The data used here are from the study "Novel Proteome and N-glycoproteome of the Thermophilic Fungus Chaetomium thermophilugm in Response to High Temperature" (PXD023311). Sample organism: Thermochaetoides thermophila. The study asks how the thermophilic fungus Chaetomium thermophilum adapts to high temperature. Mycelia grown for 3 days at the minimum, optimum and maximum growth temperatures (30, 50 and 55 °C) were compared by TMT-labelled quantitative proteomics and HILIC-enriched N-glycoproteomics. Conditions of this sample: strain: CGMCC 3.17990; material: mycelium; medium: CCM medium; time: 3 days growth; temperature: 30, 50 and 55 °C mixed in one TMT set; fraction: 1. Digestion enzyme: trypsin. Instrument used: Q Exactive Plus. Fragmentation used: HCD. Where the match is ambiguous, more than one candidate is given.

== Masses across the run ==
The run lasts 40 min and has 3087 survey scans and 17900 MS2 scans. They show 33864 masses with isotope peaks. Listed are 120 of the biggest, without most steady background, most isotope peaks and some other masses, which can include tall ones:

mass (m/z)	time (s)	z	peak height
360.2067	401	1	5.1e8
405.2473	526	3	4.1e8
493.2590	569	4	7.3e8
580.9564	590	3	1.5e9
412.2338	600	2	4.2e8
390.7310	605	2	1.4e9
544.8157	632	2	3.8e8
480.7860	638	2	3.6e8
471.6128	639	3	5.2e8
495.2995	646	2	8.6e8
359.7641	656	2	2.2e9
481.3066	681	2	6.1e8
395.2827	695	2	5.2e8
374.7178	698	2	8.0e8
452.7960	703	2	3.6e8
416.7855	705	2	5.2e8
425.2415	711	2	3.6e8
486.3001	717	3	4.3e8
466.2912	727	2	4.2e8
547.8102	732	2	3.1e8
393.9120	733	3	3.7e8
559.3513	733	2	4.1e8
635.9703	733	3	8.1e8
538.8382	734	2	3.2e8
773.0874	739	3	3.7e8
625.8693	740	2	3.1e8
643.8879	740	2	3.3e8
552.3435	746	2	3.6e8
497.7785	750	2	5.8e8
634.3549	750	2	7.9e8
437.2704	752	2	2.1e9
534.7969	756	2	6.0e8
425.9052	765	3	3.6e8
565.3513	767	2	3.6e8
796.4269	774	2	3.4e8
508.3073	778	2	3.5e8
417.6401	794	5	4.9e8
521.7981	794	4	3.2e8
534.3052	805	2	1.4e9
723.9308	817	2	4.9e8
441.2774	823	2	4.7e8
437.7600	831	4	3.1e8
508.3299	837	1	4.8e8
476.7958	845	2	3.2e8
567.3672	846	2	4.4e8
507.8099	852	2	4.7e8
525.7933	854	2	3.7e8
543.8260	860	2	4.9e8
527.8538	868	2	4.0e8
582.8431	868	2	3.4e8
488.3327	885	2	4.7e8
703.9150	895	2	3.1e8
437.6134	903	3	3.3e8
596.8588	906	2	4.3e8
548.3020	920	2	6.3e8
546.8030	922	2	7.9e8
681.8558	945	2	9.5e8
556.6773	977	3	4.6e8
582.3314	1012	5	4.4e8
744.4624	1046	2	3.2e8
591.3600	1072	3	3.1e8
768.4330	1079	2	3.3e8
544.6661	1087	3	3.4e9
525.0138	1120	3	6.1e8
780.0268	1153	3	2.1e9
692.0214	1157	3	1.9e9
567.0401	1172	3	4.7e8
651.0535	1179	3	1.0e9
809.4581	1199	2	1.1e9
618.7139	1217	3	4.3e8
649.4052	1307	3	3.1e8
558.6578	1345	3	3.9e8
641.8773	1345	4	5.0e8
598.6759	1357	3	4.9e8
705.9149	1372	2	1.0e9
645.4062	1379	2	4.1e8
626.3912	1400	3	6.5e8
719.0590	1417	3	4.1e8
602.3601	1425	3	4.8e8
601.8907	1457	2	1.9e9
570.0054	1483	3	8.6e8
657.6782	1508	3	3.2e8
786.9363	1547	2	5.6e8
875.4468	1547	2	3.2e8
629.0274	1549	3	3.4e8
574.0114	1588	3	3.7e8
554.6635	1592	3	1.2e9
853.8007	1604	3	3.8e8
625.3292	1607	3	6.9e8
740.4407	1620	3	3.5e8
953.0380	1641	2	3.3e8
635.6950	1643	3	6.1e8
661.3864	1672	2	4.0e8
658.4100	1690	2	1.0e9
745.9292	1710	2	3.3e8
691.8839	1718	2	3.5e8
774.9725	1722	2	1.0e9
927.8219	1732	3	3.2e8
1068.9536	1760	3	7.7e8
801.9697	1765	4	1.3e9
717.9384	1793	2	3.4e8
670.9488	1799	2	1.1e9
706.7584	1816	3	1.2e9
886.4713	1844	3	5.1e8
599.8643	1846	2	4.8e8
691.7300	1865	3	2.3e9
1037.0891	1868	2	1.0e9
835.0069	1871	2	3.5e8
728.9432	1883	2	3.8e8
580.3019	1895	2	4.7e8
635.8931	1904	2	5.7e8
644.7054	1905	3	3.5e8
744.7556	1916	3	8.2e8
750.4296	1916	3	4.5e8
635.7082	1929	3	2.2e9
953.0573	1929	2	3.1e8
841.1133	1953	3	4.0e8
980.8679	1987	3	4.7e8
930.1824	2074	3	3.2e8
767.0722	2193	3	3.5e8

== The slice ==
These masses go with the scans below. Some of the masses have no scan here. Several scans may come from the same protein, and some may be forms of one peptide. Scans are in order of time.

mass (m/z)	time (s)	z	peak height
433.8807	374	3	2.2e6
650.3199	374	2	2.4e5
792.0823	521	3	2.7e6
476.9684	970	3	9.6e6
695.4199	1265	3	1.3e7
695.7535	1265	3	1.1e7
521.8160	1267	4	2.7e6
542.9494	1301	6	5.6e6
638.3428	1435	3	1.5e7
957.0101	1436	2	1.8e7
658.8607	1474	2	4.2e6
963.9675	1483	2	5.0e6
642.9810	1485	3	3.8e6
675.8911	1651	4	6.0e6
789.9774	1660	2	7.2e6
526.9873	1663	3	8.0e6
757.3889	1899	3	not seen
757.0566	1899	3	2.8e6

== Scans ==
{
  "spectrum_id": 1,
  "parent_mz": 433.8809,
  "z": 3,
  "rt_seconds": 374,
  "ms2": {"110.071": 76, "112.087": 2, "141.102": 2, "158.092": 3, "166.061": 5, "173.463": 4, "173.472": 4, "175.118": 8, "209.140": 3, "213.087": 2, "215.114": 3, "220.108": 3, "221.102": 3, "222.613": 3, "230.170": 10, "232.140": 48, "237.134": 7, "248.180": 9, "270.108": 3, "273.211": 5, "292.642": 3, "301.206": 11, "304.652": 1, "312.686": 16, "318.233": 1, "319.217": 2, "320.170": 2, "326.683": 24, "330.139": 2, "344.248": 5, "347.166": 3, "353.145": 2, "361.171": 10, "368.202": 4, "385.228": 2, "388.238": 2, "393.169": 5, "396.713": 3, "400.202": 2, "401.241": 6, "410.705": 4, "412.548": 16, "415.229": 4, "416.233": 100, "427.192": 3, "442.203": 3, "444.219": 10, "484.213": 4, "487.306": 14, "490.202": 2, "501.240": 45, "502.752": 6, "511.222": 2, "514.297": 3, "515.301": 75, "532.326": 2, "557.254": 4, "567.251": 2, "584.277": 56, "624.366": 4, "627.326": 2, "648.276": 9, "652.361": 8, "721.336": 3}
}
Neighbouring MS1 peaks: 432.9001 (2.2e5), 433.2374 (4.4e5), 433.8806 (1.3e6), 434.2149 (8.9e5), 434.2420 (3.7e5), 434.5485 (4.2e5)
Assignments:
mz,ion
175.12,y1 +R
232.14,y2 +G
347.17,y3 +D
444.22,y4 +P
222.61,y4²⁺
501.24,y5 +G
648.28,y6 +M[+15.9949]
393.17,y7²⁺ +H
301.21,b1 +[+229.1629]-A
416.23,b2 +D
515.30,b3 +V
652.36,b4 +H
326.68,b4²⁺
400.20,b5²⁺ +M[+15.9949]
158.09,y1-NH3
215.11,y2-NH3
330.14,y3-NH3
427.19,y4-NH3
484.21,y5-NH3
584.28,y6-CH4SO
721.34,y7-CH4SO
361.17,y7-CH4SO²⁺
273.21,a1
388.24,a2
487.31,a3
624.37,a4
412.55,p-CH4SO³⁺
209.14,internal-VH-CO
213.09,internal-PD
237.13,internal-VH
270.11,internal-GPD
110.07,Imm-H
112.09,Imm-R-NH3
230.17,whole tag
Peptide call: [+229.1629]-ADVHM[+15.9949]GPDGR, 99%

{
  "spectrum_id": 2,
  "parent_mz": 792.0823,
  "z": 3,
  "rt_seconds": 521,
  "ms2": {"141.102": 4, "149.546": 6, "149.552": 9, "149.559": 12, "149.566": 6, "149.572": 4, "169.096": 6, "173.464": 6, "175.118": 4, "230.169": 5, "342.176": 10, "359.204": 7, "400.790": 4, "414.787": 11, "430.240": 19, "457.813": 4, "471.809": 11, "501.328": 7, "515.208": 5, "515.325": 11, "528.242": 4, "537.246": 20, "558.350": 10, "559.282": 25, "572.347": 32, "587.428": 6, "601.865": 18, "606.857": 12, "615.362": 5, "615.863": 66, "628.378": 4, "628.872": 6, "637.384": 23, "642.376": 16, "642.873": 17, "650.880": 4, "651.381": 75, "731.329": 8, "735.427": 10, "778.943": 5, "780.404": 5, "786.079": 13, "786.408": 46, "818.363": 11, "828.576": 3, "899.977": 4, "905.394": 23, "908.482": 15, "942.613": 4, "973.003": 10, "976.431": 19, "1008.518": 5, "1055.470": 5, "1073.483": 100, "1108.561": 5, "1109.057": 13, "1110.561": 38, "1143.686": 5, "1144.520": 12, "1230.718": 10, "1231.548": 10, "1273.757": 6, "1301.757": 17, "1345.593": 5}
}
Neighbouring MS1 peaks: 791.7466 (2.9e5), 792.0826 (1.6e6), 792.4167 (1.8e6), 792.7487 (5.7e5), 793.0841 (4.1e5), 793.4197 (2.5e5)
Assignments:
mz,ion
175.12,y1 +R
359.20,y3 +PS
430.24,y4 +A
559.28,y5 +E
731.33,y7 +GD
818.36,y8 +S
905.39,y9 +S
976.43,y10 +A
1073.48,y11 +P
537.25,y11²⁺
1144.52,y12 +A
1231.55,y13 +S
1345.59,y14 +N
587.43,b1 +[+229.1629]-K[+229.1629]
828.58,b3 +LQ
414.79,b3²⁺
942.61,b4 +N
471.81,b4²⁺
515.33,b5²⁺ +S
1143.69,b6 +N
572.35,b6²⁺
1230.72,b7 +S
615.86,b7²⁺
1301.76,b8 +A
651.38,b8²⁺
735.43,b10²⁺ +PA
778.94,b11²⁺ +S
908.48,b14²⁺ +SGD
973.00,b15²⁺ +E
1008.52,b16²⁺ +A
342.18,y3-NH3
1055.47,y11-H2O
528.24,y11-H2O²⁺
606.86,b7-H2O²⁺
642.38,b8-H2O²⁺
642.87,b8-NH3²⁺
1273.76,a8
786.08,p-H2O³⁺
786.41,p-NH3³⁺
141.10,internal-AP-CO
169.10,internal-AP
515.21,internal-PASSGD
230.17,whole tag
Peptide call: [+229.1629]-K[+229.1629]LQNSNSAPASSGDEAPSR, 99%

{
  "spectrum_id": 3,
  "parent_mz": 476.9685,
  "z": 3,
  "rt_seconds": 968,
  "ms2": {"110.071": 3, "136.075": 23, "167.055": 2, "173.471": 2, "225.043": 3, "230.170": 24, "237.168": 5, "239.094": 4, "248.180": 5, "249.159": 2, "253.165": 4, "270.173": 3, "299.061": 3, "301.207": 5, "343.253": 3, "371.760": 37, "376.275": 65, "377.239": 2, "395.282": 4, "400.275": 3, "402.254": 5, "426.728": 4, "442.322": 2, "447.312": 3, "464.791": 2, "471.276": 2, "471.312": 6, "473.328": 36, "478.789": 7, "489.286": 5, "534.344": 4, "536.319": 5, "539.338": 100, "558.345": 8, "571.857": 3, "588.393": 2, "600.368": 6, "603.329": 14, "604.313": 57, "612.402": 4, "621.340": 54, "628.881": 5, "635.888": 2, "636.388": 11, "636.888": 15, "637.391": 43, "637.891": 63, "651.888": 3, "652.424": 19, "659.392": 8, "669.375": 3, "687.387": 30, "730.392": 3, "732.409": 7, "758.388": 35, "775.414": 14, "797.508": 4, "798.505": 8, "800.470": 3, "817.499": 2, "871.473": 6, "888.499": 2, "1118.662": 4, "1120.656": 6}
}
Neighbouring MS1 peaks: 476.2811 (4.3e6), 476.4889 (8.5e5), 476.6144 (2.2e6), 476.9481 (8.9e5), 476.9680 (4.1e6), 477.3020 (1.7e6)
Assignments:
mz,ion
376.28,y1 +K[+229.1629]
473.33,y2 +P
237.17,y2²⁺
371.76,y4²⁺ +LR
571.86,y8²⁺
400.28,b2 +[+229.1629]-GL
471.31,b3 +A
558.35,b4 +S
687.39,b5 +E
800.47,b6 +L
478.79,b7²⁺ +R
612.40,y3-NH3
669.38,b5-H2O
659.39,a5
230.17,whole tag
Peptide call: [+229.1629]-GLASELRPK[+229.1629], 99%

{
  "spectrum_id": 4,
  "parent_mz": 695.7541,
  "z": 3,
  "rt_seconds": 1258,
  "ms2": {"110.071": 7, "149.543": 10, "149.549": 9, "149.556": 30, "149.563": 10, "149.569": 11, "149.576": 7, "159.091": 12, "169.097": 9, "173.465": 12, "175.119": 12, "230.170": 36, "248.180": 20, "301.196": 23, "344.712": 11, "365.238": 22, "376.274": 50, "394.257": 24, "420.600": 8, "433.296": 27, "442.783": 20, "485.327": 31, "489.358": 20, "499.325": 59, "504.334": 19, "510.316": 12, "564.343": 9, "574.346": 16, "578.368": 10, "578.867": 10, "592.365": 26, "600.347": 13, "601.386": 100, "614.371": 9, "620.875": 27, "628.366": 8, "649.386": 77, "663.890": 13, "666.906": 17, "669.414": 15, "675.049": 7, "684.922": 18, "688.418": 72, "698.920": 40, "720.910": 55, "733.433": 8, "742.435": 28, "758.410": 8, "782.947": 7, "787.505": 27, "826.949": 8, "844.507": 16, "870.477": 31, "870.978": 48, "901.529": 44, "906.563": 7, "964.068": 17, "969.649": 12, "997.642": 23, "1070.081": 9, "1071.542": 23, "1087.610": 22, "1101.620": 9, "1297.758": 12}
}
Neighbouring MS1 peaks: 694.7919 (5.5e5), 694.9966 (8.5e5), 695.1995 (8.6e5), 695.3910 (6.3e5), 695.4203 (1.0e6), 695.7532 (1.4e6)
Assignments:
mz,ion
376.27,y1 +K[+229.1629]
433.30,y2 +G
504.33,y3 +A
601.39,y4 +P
301.20,y4²⁺
688.42,y5 +S
344.71,y5²⁺
844.51,y7 +GV
901.53,y8 +G
1087.61,y9 +W
787.51,b3 +[+229.1629]-K[+229.1629]AE
394.26,b3²⁺
442.78,b4²⁺ +P
997.64,b5 +I
499.33,b5²⁺
592.37,b6²⁺ +W
620.88,b7²⁺ +G
1297.76,b8 +G
649.39,b8²⁺
698.92,b9²⁺ +V
742.44,b10²⁺ +S
733.43,b10-H2O²⁺
969.65,a5
169.10,internal-PA
159.09,Imm-W
230.17,whole tag
Peptide call: [+229.1629]-K[+229.1629]AEPIWGGVSPAGK[+229.1629] as its M+1 isotope, 99%

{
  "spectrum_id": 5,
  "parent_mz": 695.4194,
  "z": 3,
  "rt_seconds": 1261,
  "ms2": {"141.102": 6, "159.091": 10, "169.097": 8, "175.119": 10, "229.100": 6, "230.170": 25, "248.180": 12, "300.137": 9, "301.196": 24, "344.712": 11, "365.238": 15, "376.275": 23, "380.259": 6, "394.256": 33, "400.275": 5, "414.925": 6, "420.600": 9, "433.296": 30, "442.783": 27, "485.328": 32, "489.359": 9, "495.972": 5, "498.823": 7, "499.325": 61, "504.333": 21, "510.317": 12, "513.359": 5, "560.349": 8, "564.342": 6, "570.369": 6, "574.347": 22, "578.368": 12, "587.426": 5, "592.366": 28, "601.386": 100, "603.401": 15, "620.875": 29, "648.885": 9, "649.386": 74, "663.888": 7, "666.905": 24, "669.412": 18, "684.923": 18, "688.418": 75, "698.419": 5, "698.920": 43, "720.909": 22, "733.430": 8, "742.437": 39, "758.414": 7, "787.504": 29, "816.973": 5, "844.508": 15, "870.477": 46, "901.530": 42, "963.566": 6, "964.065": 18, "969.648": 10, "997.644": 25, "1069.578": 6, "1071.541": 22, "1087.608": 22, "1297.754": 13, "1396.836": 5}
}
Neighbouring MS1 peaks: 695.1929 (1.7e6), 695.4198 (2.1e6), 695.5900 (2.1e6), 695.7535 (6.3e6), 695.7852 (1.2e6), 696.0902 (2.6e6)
Assignments:
mz,ion
376.28,y1 +K[+229.1629]
433.30,y2 +G
504.33,y3 +A
601.39,y4 +P
301.20,y4²⁺
688.42,y5 +S
344.71,y5²⁺
844.51,y7 +GV
901.53,y8 +G
1087.61,y9 +W
587.43,b1 +[+229.1629]-K[+229.1629]
787.50,b3 +AE
394.26,b3²⁺
442.78,b4²⁺ +P
997.64,b5 +I
499.33,b5²⁺
592.37,b6²⁺ +W
620.88,b7²⁺ +G
1297.75,b8 +G
649.39,b8²⁺
1396.84,b9 +V
698.92,b9²⁺
742.44,b10²⁺ +S
733.43,b10-H2O²⁺
969.65,a5
141.10,internal-PA-CO
169.10,internal-PA
159.09,Imm-W
230.17,whole tag
Peptide call: [+229.1629]-K[+229.1629]AEPIWGGVSPAGK[+229.1629], 99%

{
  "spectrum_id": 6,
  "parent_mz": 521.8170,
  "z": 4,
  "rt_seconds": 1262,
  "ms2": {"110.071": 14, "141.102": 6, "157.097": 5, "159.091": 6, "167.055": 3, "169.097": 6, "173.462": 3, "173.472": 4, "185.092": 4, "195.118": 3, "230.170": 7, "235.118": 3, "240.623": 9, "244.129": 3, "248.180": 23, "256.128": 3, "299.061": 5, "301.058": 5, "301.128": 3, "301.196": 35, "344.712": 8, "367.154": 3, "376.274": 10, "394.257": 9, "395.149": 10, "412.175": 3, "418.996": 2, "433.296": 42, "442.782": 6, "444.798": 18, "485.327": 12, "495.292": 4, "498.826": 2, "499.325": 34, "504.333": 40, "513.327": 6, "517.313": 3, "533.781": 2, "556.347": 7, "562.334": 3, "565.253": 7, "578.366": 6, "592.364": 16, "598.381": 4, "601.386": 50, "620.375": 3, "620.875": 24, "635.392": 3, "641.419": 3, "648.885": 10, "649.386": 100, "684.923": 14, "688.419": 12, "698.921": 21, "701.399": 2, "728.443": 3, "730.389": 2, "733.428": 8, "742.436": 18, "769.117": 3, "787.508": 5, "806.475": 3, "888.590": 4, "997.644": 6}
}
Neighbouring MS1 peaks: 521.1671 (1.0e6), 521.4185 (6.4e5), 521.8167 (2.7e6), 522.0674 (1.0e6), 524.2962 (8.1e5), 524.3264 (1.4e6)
The same neutral mass as scan 5, at another charge and at about the same time. Shared peaks include scan 5's b10²⁺, y1, y2, y3, y4, y4²⁺, y5 and y5²⁺.
Assignments:
mz,ion
376.27,y1 +K[+229.1629]
433.30,y2 +G
504.33,y3 +A
601.39,y4 +P
301.20,y4²⁺
688.42,y5 +S
344.71,y5²⁺
787.51,b3 +[+229.1629]-K[+229.1629]AE
394.26,b3²⁺
442.78,b4²⁺ +P
997.64,b5 +I
499.33,b5²⁺
592.36,b6²⁺ +W
620.88,b7²⁺ +G
649.39,b8²⁺ +G
698.92,b9²⁺ +V
742.44,b10²⁺ +S
733.43,b10-H2O²⁺
517.31,p-H2O⁴⁺
141.10,internal-PA-CO
157.10,internal-GV
169.10,internal-PA
185.09,internal-SP
244.13,internal-GVS
256.13,internal-SPA
301.13,internal-WGG
159.09,Imm-W
230.17,whole tag
Peptide call: [+229.1629]-K[+229.1629]AEPIWGGVSPAGK[+229.1629], 99%

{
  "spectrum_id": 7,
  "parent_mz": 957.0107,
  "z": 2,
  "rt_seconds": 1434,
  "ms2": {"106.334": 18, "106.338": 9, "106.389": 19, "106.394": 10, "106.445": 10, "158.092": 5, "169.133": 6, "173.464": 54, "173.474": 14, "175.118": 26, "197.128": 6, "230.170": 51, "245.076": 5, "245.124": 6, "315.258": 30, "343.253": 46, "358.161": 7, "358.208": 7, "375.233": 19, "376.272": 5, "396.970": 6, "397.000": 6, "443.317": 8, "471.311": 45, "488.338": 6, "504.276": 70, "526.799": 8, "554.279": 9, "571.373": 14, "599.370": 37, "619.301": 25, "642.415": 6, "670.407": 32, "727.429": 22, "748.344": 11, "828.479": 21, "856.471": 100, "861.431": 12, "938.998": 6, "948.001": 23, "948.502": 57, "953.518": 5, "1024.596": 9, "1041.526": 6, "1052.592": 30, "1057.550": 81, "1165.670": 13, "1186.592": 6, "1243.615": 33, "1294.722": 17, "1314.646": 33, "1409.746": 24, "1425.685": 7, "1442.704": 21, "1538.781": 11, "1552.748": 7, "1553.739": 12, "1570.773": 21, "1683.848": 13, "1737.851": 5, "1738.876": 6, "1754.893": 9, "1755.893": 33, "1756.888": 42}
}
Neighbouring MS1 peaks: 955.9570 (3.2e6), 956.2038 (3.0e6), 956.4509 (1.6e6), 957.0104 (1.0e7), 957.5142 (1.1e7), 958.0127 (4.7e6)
Assignments:
mz,ion
175.12,y1 +R
375.23,y3 +LS
504.28,y4 +E
619.30,y5 +D
748.34,y6 +E
861.43,y7 +L
1057.55,y9 +PV
1186.59,y10 +E
1243.62,y11 +G
1314.65,y12 +A
1442.70,y13 +Q
1570.77,y14 +Q
343.25,b1 +[+229.1629]-L
471.31,b2 +Q
599.37,b3 +Q
670.41,b4 +A
727.43,b5 +G
856.47,b6 +E
953.52,b7 +P
1052.59,b8 +V
1165.67,b9 +L
1294.72,b10 +E
1409.75,b11 +D
1538.78,b12 +E
158.09,y1-NH3
245.12,y2-NH3
358.21,y3-NH3
1425.69,y13-NH3
1552.75,y14-H2O
1553.74,y14-NH3
315.26,a1
443.32,a2
571.37,a3
642.42,a4
828.48,a6
1024.60,a8
948.00,p-H2O²⁺
948.50,p-NH3²⁺
169.13,internal-PV-CO
197.13,internal-PV
245.08,internal-ED
358.16,internal-LED
554.28,internal-PVLED
230.17,whole tag
Peptide call: [+229.1629]-LQQAGEPVLEDELSR, 99%

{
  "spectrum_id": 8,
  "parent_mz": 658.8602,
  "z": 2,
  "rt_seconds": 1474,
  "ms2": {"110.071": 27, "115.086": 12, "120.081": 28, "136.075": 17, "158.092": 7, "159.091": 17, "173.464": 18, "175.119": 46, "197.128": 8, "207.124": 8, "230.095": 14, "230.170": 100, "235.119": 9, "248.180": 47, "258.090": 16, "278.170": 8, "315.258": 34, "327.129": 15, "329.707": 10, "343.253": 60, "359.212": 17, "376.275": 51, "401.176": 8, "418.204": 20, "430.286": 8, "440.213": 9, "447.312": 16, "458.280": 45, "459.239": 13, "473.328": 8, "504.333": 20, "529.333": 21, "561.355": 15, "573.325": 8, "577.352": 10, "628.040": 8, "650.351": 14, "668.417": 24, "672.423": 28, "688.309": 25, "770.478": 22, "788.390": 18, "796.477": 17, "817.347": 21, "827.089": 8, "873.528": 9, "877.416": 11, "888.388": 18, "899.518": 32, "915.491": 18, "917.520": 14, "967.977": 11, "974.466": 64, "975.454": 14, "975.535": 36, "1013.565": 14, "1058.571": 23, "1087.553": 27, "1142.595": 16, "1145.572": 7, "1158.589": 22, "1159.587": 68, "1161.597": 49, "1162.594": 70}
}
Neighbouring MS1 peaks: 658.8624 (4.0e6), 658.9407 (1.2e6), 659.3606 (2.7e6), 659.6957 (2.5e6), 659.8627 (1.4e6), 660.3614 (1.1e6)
Assignments:
mz,ion
175.12,y1 +R
418.20,y3 +NE
788.39,y6 +QLE
974.47,y7 +W
343.25,b1 +[+229.1629]-L
529.33,b2 +W
770.48,b4 +QL
899.52,b5 +E
1013.57,b6 +N
1142.60,b7 +E
158.09,y1-NH3
401.18,y3-NH3
315.26,a1
650.35,p-NH3²⁺
159.09,Imm-W
230.17,whole tag
Peptide call: [+229.1629]-LWQLENER, 80%

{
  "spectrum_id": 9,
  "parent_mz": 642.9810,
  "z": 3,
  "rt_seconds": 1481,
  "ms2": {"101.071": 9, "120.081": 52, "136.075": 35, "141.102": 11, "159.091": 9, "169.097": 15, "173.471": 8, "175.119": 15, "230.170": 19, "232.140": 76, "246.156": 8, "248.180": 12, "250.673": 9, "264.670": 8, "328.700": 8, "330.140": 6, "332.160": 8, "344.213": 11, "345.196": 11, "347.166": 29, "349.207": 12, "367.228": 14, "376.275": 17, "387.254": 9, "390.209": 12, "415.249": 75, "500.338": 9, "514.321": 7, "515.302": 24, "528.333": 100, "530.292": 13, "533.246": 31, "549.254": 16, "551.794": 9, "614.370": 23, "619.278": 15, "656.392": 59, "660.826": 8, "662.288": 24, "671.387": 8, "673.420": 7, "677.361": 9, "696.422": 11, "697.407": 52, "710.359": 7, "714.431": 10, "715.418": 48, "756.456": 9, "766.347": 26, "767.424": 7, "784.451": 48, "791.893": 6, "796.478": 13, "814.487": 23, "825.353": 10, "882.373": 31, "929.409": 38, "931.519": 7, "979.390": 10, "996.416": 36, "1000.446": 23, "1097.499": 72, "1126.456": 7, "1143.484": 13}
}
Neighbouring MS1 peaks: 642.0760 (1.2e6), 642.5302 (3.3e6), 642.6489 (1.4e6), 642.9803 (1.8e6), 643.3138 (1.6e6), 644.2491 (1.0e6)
Assignments:
mz,ion
175.12,y1 +R
232.14,y2 +G
347.17,y3 +N[+0.9840]
533.25,y4 +W
662.29,y5 +E
825.35,y6 +Y
882.37,y7 +G
996.42,y8 +N
1143.48,y9 +F
344.21,b1 +[+229.1629]-N
415.25,b2 +A
528.33,b3 +I
656.39,b4 +Q
784.45,b5 +Q
931.52,b6 +F
330.14,y3-NH3
979.39,y8-NH3
1126.46,y9-NH3
767.42,b5-NH3
387.25,a2
500.34,a3
756.46,a5
101.07,Imm-Q
120.08,Imm-F
136.08,Imm-Y
159.09,Imm-W
230.17,whole tag
Peptide call: [+229.1629]-NAIQQFNGYEWN[+0.9840]GR, 99%

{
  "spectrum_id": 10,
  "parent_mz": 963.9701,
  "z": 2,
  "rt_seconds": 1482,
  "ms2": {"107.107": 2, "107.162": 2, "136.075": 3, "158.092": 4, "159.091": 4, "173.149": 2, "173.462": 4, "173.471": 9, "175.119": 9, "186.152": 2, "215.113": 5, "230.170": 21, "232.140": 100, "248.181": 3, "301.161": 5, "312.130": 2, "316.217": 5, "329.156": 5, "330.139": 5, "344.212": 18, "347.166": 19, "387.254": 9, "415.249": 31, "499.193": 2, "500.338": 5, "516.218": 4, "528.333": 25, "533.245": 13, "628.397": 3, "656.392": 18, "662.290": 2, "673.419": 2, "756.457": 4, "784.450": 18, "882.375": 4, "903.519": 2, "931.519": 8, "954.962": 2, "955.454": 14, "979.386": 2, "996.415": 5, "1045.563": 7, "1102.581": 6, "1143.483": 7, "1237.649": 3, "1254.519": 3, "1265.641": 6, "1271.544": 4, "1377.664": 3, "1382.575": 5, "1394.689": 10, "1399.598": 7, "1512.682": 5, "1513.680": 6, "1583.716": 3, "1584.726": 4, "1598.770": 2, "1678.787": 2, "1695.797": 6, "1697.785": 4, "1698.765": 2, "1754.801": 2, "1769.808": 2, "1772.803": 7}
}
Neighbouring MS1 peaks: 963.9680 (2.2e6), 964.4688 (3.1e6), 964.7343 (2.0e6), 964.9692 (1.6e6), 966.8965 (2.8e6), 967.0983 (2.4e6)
The same neutral mass as scan 9, in a different charge state and at about the same time. Shared peaks include scan 9's y1, y2, y3, y4, y5, y7, y8 and y9.
Assignments:
mz,ion
175.12,y1 +R
232.14,y2 +G
347.17,y3 +N[+0.9840]
533.25,y4 +W
662.29,y5 +E
882.38,y7 +GY
996.42,y8 +N
1143.48,y9 +F
1271.54,y10 +Q
1399.60,y11 +Q
1512.68,y12 +I
1583.72,y13 +A
344.21,b1 +[+229.1629]-N
415.25,b2 +A
528.33,b3 +I
656.39,b4 +Q
784.45,b5 +Q
931.52,b6 +F
1045.56,b7 +N
1102.58,b8 +G
1265.64,b9 +Y
1394.69,b10 +E
1695.80,b12 +WN[+0.9840]
158.09,y1-NH3
215.11,y2-NH3
329.16,y3-H2O
330.14,y3-NH3
516.22,y4-NH3
979.39,y8-NH3
1254.52,y10-NH3
1382.58,y11-NH3
1377.66,b10-NH3
316.22,a1
387.25,a2
500.34,a3
628.40,a4
756.46,a5
903.52,a6
1237.65,a9
954.96,p-H2O²⁺
955.45,p-NH3²⁺
136.08,Imm-Y
159.09,Imm-W
230.17,whole tag
1513.68,y12 iso1
1584.73,y13 iso1
Peptide call: [+229.1629]-NAIQQFNGYEWN[+0.9840]GR, 99%

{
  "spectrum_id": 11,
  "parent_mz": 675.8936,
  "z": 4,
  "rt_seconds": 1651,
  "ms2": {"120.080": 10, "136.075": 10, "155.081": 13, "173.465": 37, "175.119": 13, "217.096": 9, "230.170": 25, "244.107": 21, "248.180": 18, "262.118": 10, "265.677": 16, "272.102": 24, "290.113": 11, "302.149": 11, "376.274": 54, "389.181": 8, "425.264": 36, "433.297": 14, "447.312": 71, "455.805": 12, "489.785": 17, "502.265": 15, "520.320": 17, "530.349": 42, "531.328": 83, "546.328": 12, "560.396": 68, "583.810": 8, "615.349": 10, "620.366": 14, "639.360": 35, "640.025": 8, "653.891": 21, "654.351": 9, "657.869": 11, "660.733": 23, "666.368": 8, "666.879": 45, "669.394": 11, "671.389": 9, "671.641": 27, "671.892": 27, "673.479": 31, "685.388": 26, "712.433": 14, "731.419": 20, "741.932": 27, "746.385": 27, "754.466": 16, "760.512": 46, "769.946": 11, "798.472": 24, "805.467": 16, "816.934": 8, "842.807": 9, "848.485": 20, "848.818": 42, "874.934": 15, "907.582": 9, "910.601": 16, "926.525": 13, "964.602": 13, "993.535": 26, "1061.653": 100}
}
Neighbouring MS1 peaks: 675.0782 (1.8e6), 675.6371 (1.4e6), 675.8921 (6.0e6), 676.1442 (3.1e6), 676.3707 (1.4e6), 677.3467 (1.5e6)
Assignments:
mz,ion
175.12,y1 +R
910.60,y6
455.81,y6²⁺
620.37,y9²⁺ +TNN
712.43,y11²⁺ +AI
769.95,y12²⁺ +D
805.47,y13²⁺ +A
926.53,y15²⁺ +EL
425.26,b3²⁺ +[+229.1629]-K[+229.1629]FD
489.79,b4²⁺ +E
546.33,b5²⁺ +L
639.36,b7²⁺ +AD
731.42,b9²⁺ +AI
666.37,b8-NH3²⁺
671.39,p-H2O⁴⁺
671.64,p-NH3⁴⁺
120.08,Imm-F
230.17,whole tag
671.89,p-NH3⁴⁺ iso1
Peptide call: [+229.1629]-K[+229.1629]FDELADAITNNPALK[+229.1629]PR, 99%

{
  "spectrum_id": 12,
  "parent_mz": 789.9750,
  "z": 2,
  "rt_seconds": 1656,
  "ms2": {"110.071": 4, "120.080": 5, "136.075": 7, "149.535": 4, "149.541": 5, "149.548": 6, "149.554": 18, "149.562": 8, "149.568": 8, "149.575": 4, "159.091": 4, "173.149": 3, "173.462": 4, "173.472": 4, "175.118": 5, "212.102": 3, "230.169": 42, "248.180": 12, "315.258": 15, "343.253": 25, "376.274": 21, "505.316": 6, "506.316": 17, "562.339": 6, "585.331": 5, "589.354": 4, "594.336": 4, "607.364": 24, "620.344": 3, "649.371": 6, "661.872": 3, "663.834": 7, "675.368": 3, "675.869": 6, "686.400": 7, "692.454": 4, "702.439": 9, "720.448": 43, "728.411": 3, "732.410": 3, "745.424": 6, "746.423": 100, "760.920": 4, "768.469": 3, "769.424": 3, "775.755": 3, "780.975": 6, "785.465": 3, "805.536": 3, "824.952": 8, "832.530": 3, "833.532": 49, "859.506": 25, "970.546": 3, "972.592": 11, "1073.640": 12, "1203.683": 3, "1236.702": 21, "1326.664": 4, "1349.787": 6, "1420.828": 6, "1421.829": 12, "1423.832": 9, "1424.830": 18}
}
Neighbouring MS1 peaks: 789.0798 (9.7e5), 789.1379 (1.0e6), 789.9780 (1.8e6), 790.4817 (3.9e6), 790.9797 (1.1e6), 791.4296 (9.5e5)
Assignments:
mz,ion
376.27,y1 +K[+229.1629]
505.32,y2 +E
562.34,y3 +G
649.37,y4 +S
746.42,y5 +P
859.51,y6 +L
972.59,y7 +L
1073.64,y8 +T
1236.70,y9 +Y
343.25,b1 +[+229.1629]-I
506.32,b2 +Y
607.36,b3 +T
720.45,b4 +L
833.53,b5 +L
1203.68,b9
728.41,y5-H2O
589.35,b3-H2O
702.44,b4-H2O
315.26,a1
692.45,a4
805.54,a5
780.98,p-H2O²⁺
136.08,Imm-Y
230.17,whole tag
Peptide call: [+229.1629]-IYTLLPSGEK[+229.1629], 99%

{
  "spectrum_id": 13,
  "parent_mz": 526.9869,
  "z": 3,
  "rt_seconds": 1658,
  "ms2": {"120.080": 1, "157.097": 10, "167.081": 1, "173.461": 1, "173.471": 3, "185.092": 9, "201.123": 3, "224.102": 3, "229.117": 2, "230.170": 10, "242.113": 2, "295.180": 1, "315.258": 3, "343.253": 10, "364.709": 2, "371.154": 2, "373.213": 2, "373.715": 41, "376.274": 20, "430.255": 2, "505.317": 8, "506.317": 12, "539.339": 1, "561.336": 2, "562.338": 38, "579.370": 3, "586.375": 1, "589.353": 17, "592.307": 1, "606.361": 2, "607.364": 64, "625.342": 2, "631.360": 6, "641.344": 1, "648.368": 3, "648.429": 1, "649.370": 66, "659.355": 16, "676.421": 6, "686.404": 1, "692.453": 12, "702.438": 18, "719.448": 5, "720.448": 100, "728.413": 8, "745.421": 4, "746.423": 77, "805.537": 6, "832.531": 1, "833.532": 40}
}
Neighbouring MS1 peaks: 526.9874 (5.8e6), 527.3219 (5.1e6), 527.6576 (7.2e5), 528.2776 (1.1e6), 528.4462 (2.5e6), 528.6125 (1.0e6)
The same neutral mass as scan 12, at another charge and at about the same time. Recurring here: scan 12's b3, b4, b5, y1, y2, y3, y4 and y5.
Assignments:
mz,ion
376.27,y1 +K[+229.1629]
505.32,y2 +E
562.34,y3 +G
649.37,y4 +S
746.42,y5 +P
373.72,y5²⁺
430.26,y6²⁺ +L
343.25,b1 +[+229.1629]-I
506.32,b2 +Y
607.36,b3 +T
720.45,b4 +L
833.53,b5 +L
631.36,y4-H2O
728.41,y5-H2O
364.71,y5-H2O²⁺
589.35,b3-H2O
702.44,b4-H2O
315.26,a1
579.37,a3
692.45,a4
805.54,a5
157.10,internal-PS-CO
167.08,internal-PS-H2O
185.09,internal-PS
224.10,internal-PSG-H2O
242.11,internal-PSG
371.15,internal-PSGE
230.17,whole tag
Peptide call: [+229.1629]-IYTLLPSGEK[+229.1629], 99%

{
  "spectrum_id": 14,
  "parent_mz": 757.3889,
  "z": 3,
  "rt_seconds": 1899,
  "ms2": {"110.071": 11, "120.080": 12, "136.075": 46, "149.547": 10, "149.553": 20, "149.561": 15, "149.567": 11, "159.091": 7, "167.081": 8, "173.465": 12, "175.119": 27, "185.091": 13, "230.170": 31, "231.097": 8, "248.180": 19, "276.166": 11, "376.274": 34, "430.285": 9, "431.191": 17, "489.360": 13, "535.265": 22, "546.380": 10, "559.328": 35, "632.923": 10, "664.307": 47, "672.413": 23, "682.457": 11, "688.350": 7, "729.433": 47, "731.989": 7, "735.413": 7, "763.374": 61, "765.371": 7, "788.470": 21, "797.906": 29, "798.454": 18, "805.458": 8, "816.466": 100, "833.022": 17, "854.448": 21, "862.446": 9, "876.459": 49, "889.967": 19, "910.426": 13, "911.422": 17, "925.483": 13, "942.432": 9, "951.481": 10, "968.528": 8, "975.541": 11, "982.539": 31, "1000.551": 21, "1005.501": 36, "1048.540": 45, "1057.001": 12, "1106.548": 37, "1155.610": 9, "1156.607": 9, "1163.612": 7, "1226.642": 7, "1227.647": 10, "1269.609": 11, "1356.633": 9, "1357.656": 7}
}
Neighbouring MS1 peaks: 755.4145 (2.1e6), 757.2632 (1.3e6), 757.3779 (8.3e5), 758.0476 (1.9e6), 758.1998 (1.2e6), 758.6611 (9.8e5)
Assignments:
mz,ion
175.12,y1 +R
276.17,y2 +T
535.27,y4 +C[+57.0215]V
664.31,y5 +E
763.37,y6 +V
876.46,y7 +L
1005.50,y8 +E
1106.55,y9 +T
1269.61,y10 +Y
1356.63,y11 +S
430.29,b2 +[+229.1629]-SI
559.33,b3 +E
672.41,b4 +L
729.43,b5 +G
816.47,b6 +S
1000.55,b8 +PS
1163.61,b9 +Y
798.45,b6-H2O
982.54,b8-H2O
788.47,a6
167.08,internal-SP-H2O
185.09,internal-SP
231.10,internal-TE
136.08,Imm-Y
230.17,whole tag
Peptide call: [+229.1629]-SIELGSPSYTELVEC[+57.0215]VTR as its M+1 isotope, 99%

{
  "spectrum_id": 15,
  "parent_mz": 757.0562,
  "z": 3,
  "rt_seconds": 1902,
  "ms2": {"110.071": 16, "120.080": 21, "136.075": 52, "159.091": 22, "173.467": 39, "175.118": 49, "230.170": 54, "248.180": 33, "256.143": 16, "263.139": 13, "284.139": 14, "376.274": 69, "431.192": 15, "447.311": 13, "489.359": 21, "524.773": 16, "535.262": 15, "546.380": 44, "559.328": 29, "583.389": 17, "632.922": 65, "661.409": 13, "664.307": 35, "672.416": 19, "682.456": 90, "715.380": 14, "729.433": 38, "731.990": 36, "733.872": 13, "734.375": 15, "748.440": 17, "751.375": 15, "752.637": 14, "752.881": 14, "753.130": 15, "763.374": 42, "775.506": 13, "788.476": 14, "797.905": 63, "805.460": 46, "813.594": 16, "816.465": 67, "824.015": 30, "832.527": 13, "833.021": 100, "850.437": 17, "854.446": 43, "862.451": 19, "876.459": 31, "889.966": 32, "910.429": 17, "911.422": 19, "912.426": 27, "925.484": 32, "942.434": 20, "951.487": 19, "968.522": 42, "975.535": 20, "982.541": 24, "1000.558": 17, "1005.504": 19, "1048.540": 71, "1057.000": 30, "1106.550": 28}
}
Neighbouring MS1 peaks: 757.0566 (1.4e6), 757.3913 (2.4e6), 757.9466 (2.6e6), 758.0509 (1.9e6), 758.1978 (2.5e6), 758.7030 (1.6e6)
Assignments:
mz,ion
175.12,y1 +R
535.26,y4 +C[+57.0215]VT
664.31,y5 +E
763.37,y6 +V
876.46,y7 +L
1005.50,y8 +E
1106.55,y9 +T
559.33,b3 +[+229.1629]-SIE
672.42,b4 +L
729.43,b5 +G
816.47,b6 +S
1000.56,b8 +PS
982.54,b8-H2O
788.48,a6
751.38,p-NH3³⁺
136.08,Imm-Y
230.17,whole tag
Peptide call: [+229.1629]-SIELGSPSYTELVEC[+57.0215]VTR, 99%

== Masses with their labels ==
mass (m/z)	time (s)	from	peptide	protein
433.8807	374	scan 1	[+229.1629]-ADVHM[+15.9949]GPDGR	RRM domain-containing protein (G0SB16)
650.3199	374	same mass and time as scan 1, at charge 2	[+229.1629]-ADVHM[+15.9949]GPDGR	RRM domain-containing protein (G0SB16)
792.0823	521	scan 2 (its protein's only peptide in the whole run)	[+229.1629]-K[+229.1629]LQNSNSAPASSGDEAPSR	Serine/threonine-protein kinase MEC1 (G0S1R8) (rests on one peptide)
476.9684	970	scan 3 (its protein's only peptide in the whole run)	[+229.1629]-GLASELRPK[+229.1629]	Acetyltransferase-like protein (G0SEN9) (rests on one peptide)
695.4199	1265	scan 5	[+229.1629]-K[+229.1629]AEPIWGGVSPAGK[+229.1629]	Dipeptidase (G0S835)
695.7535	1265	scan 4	[+229.1629]-K[+229.1629]AEPIWGGVSPAGK[+229.1629] as its M+1 isotope	Dipeptidase (G0S835)
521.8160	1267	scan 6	[+229.1629]-K[+229.1629]AEPIWGGVSPAGK[+229.1629]	Dipeptidase (G0S835)
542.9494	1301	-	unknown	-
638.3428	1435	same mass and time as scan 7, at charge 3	[+229.1629]-LQQAGEPVLEDELSR	Dipeptidase (G0S835)
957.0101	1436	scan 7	[+229.1629]-LQQAGEPVLEDELSR	Dipeptidase (G0S835)
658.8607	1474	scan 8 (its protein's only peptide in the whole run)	[+229.1629]-LWQLENER (uncertain)	RNA polymerase II transcription factor B subunit 2 (G0S965), if the peptide is right (rests on one peptide)
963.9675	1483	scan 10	[+229.1629]-NAIQQFNGYEWN[+0.9840]GR	RRM domain-containing protein (G0SB16)
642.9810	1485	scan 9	[+229.1629]-NAIQQFNGYEWN[+0.9840]GR	RRM domain-containing protein (G0SB16)
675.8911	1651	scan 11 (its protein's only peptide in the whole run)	[+229.1629]-K[+229.1629]FDELADAITNNPALK[+229.1629]PR	Uncharacterized protein (G0SBN6) (rests on one peptide)
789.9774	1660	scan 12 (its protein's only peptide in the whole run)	[+229.1629]-IYTLLPSGEK[+229.1629]	Ergosterol biosynthetic protein 28 (G0S7B4) (rests on one peptide)
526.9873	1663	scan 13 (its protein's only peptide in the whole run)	[+229.1629]-IYTLLPSGEK[+229.1629]	Ergosterol biosynthetic protein 28 (G0S7B4) (rests on one peptide)
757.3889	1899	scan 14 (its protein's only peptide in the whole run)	[+229.1629]-SIELGSPSYTELVEC[+57.0215]VTR as its M+1 isotope	DNA damage-binding protein 1 (G0S7D9) (rests on one peptide)
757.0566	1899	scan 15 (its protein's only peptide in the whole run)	[+229.1629]-SIELGSPSYTELVEC[+57.0215]VTR	DNA damage-binding protein 1 (G0S7D9) (rests on one peptide)

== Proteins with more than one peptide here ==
- Scans 1, 9 and 10: 2 peptides of RRM domain-containing protein (CTHT_0048550, G0SB16, Chaetomium thermophilum). These scans cover residues 392-401 and 418-431 of its 614 residues.
- Scans 4, 5, 6 and 7: 2 peptides of Dipeptidase (CTHT_0029230, G0S835, Chaetomium thermophilum). These scans cover residues 244-257 and 441-455 of its 457 residues.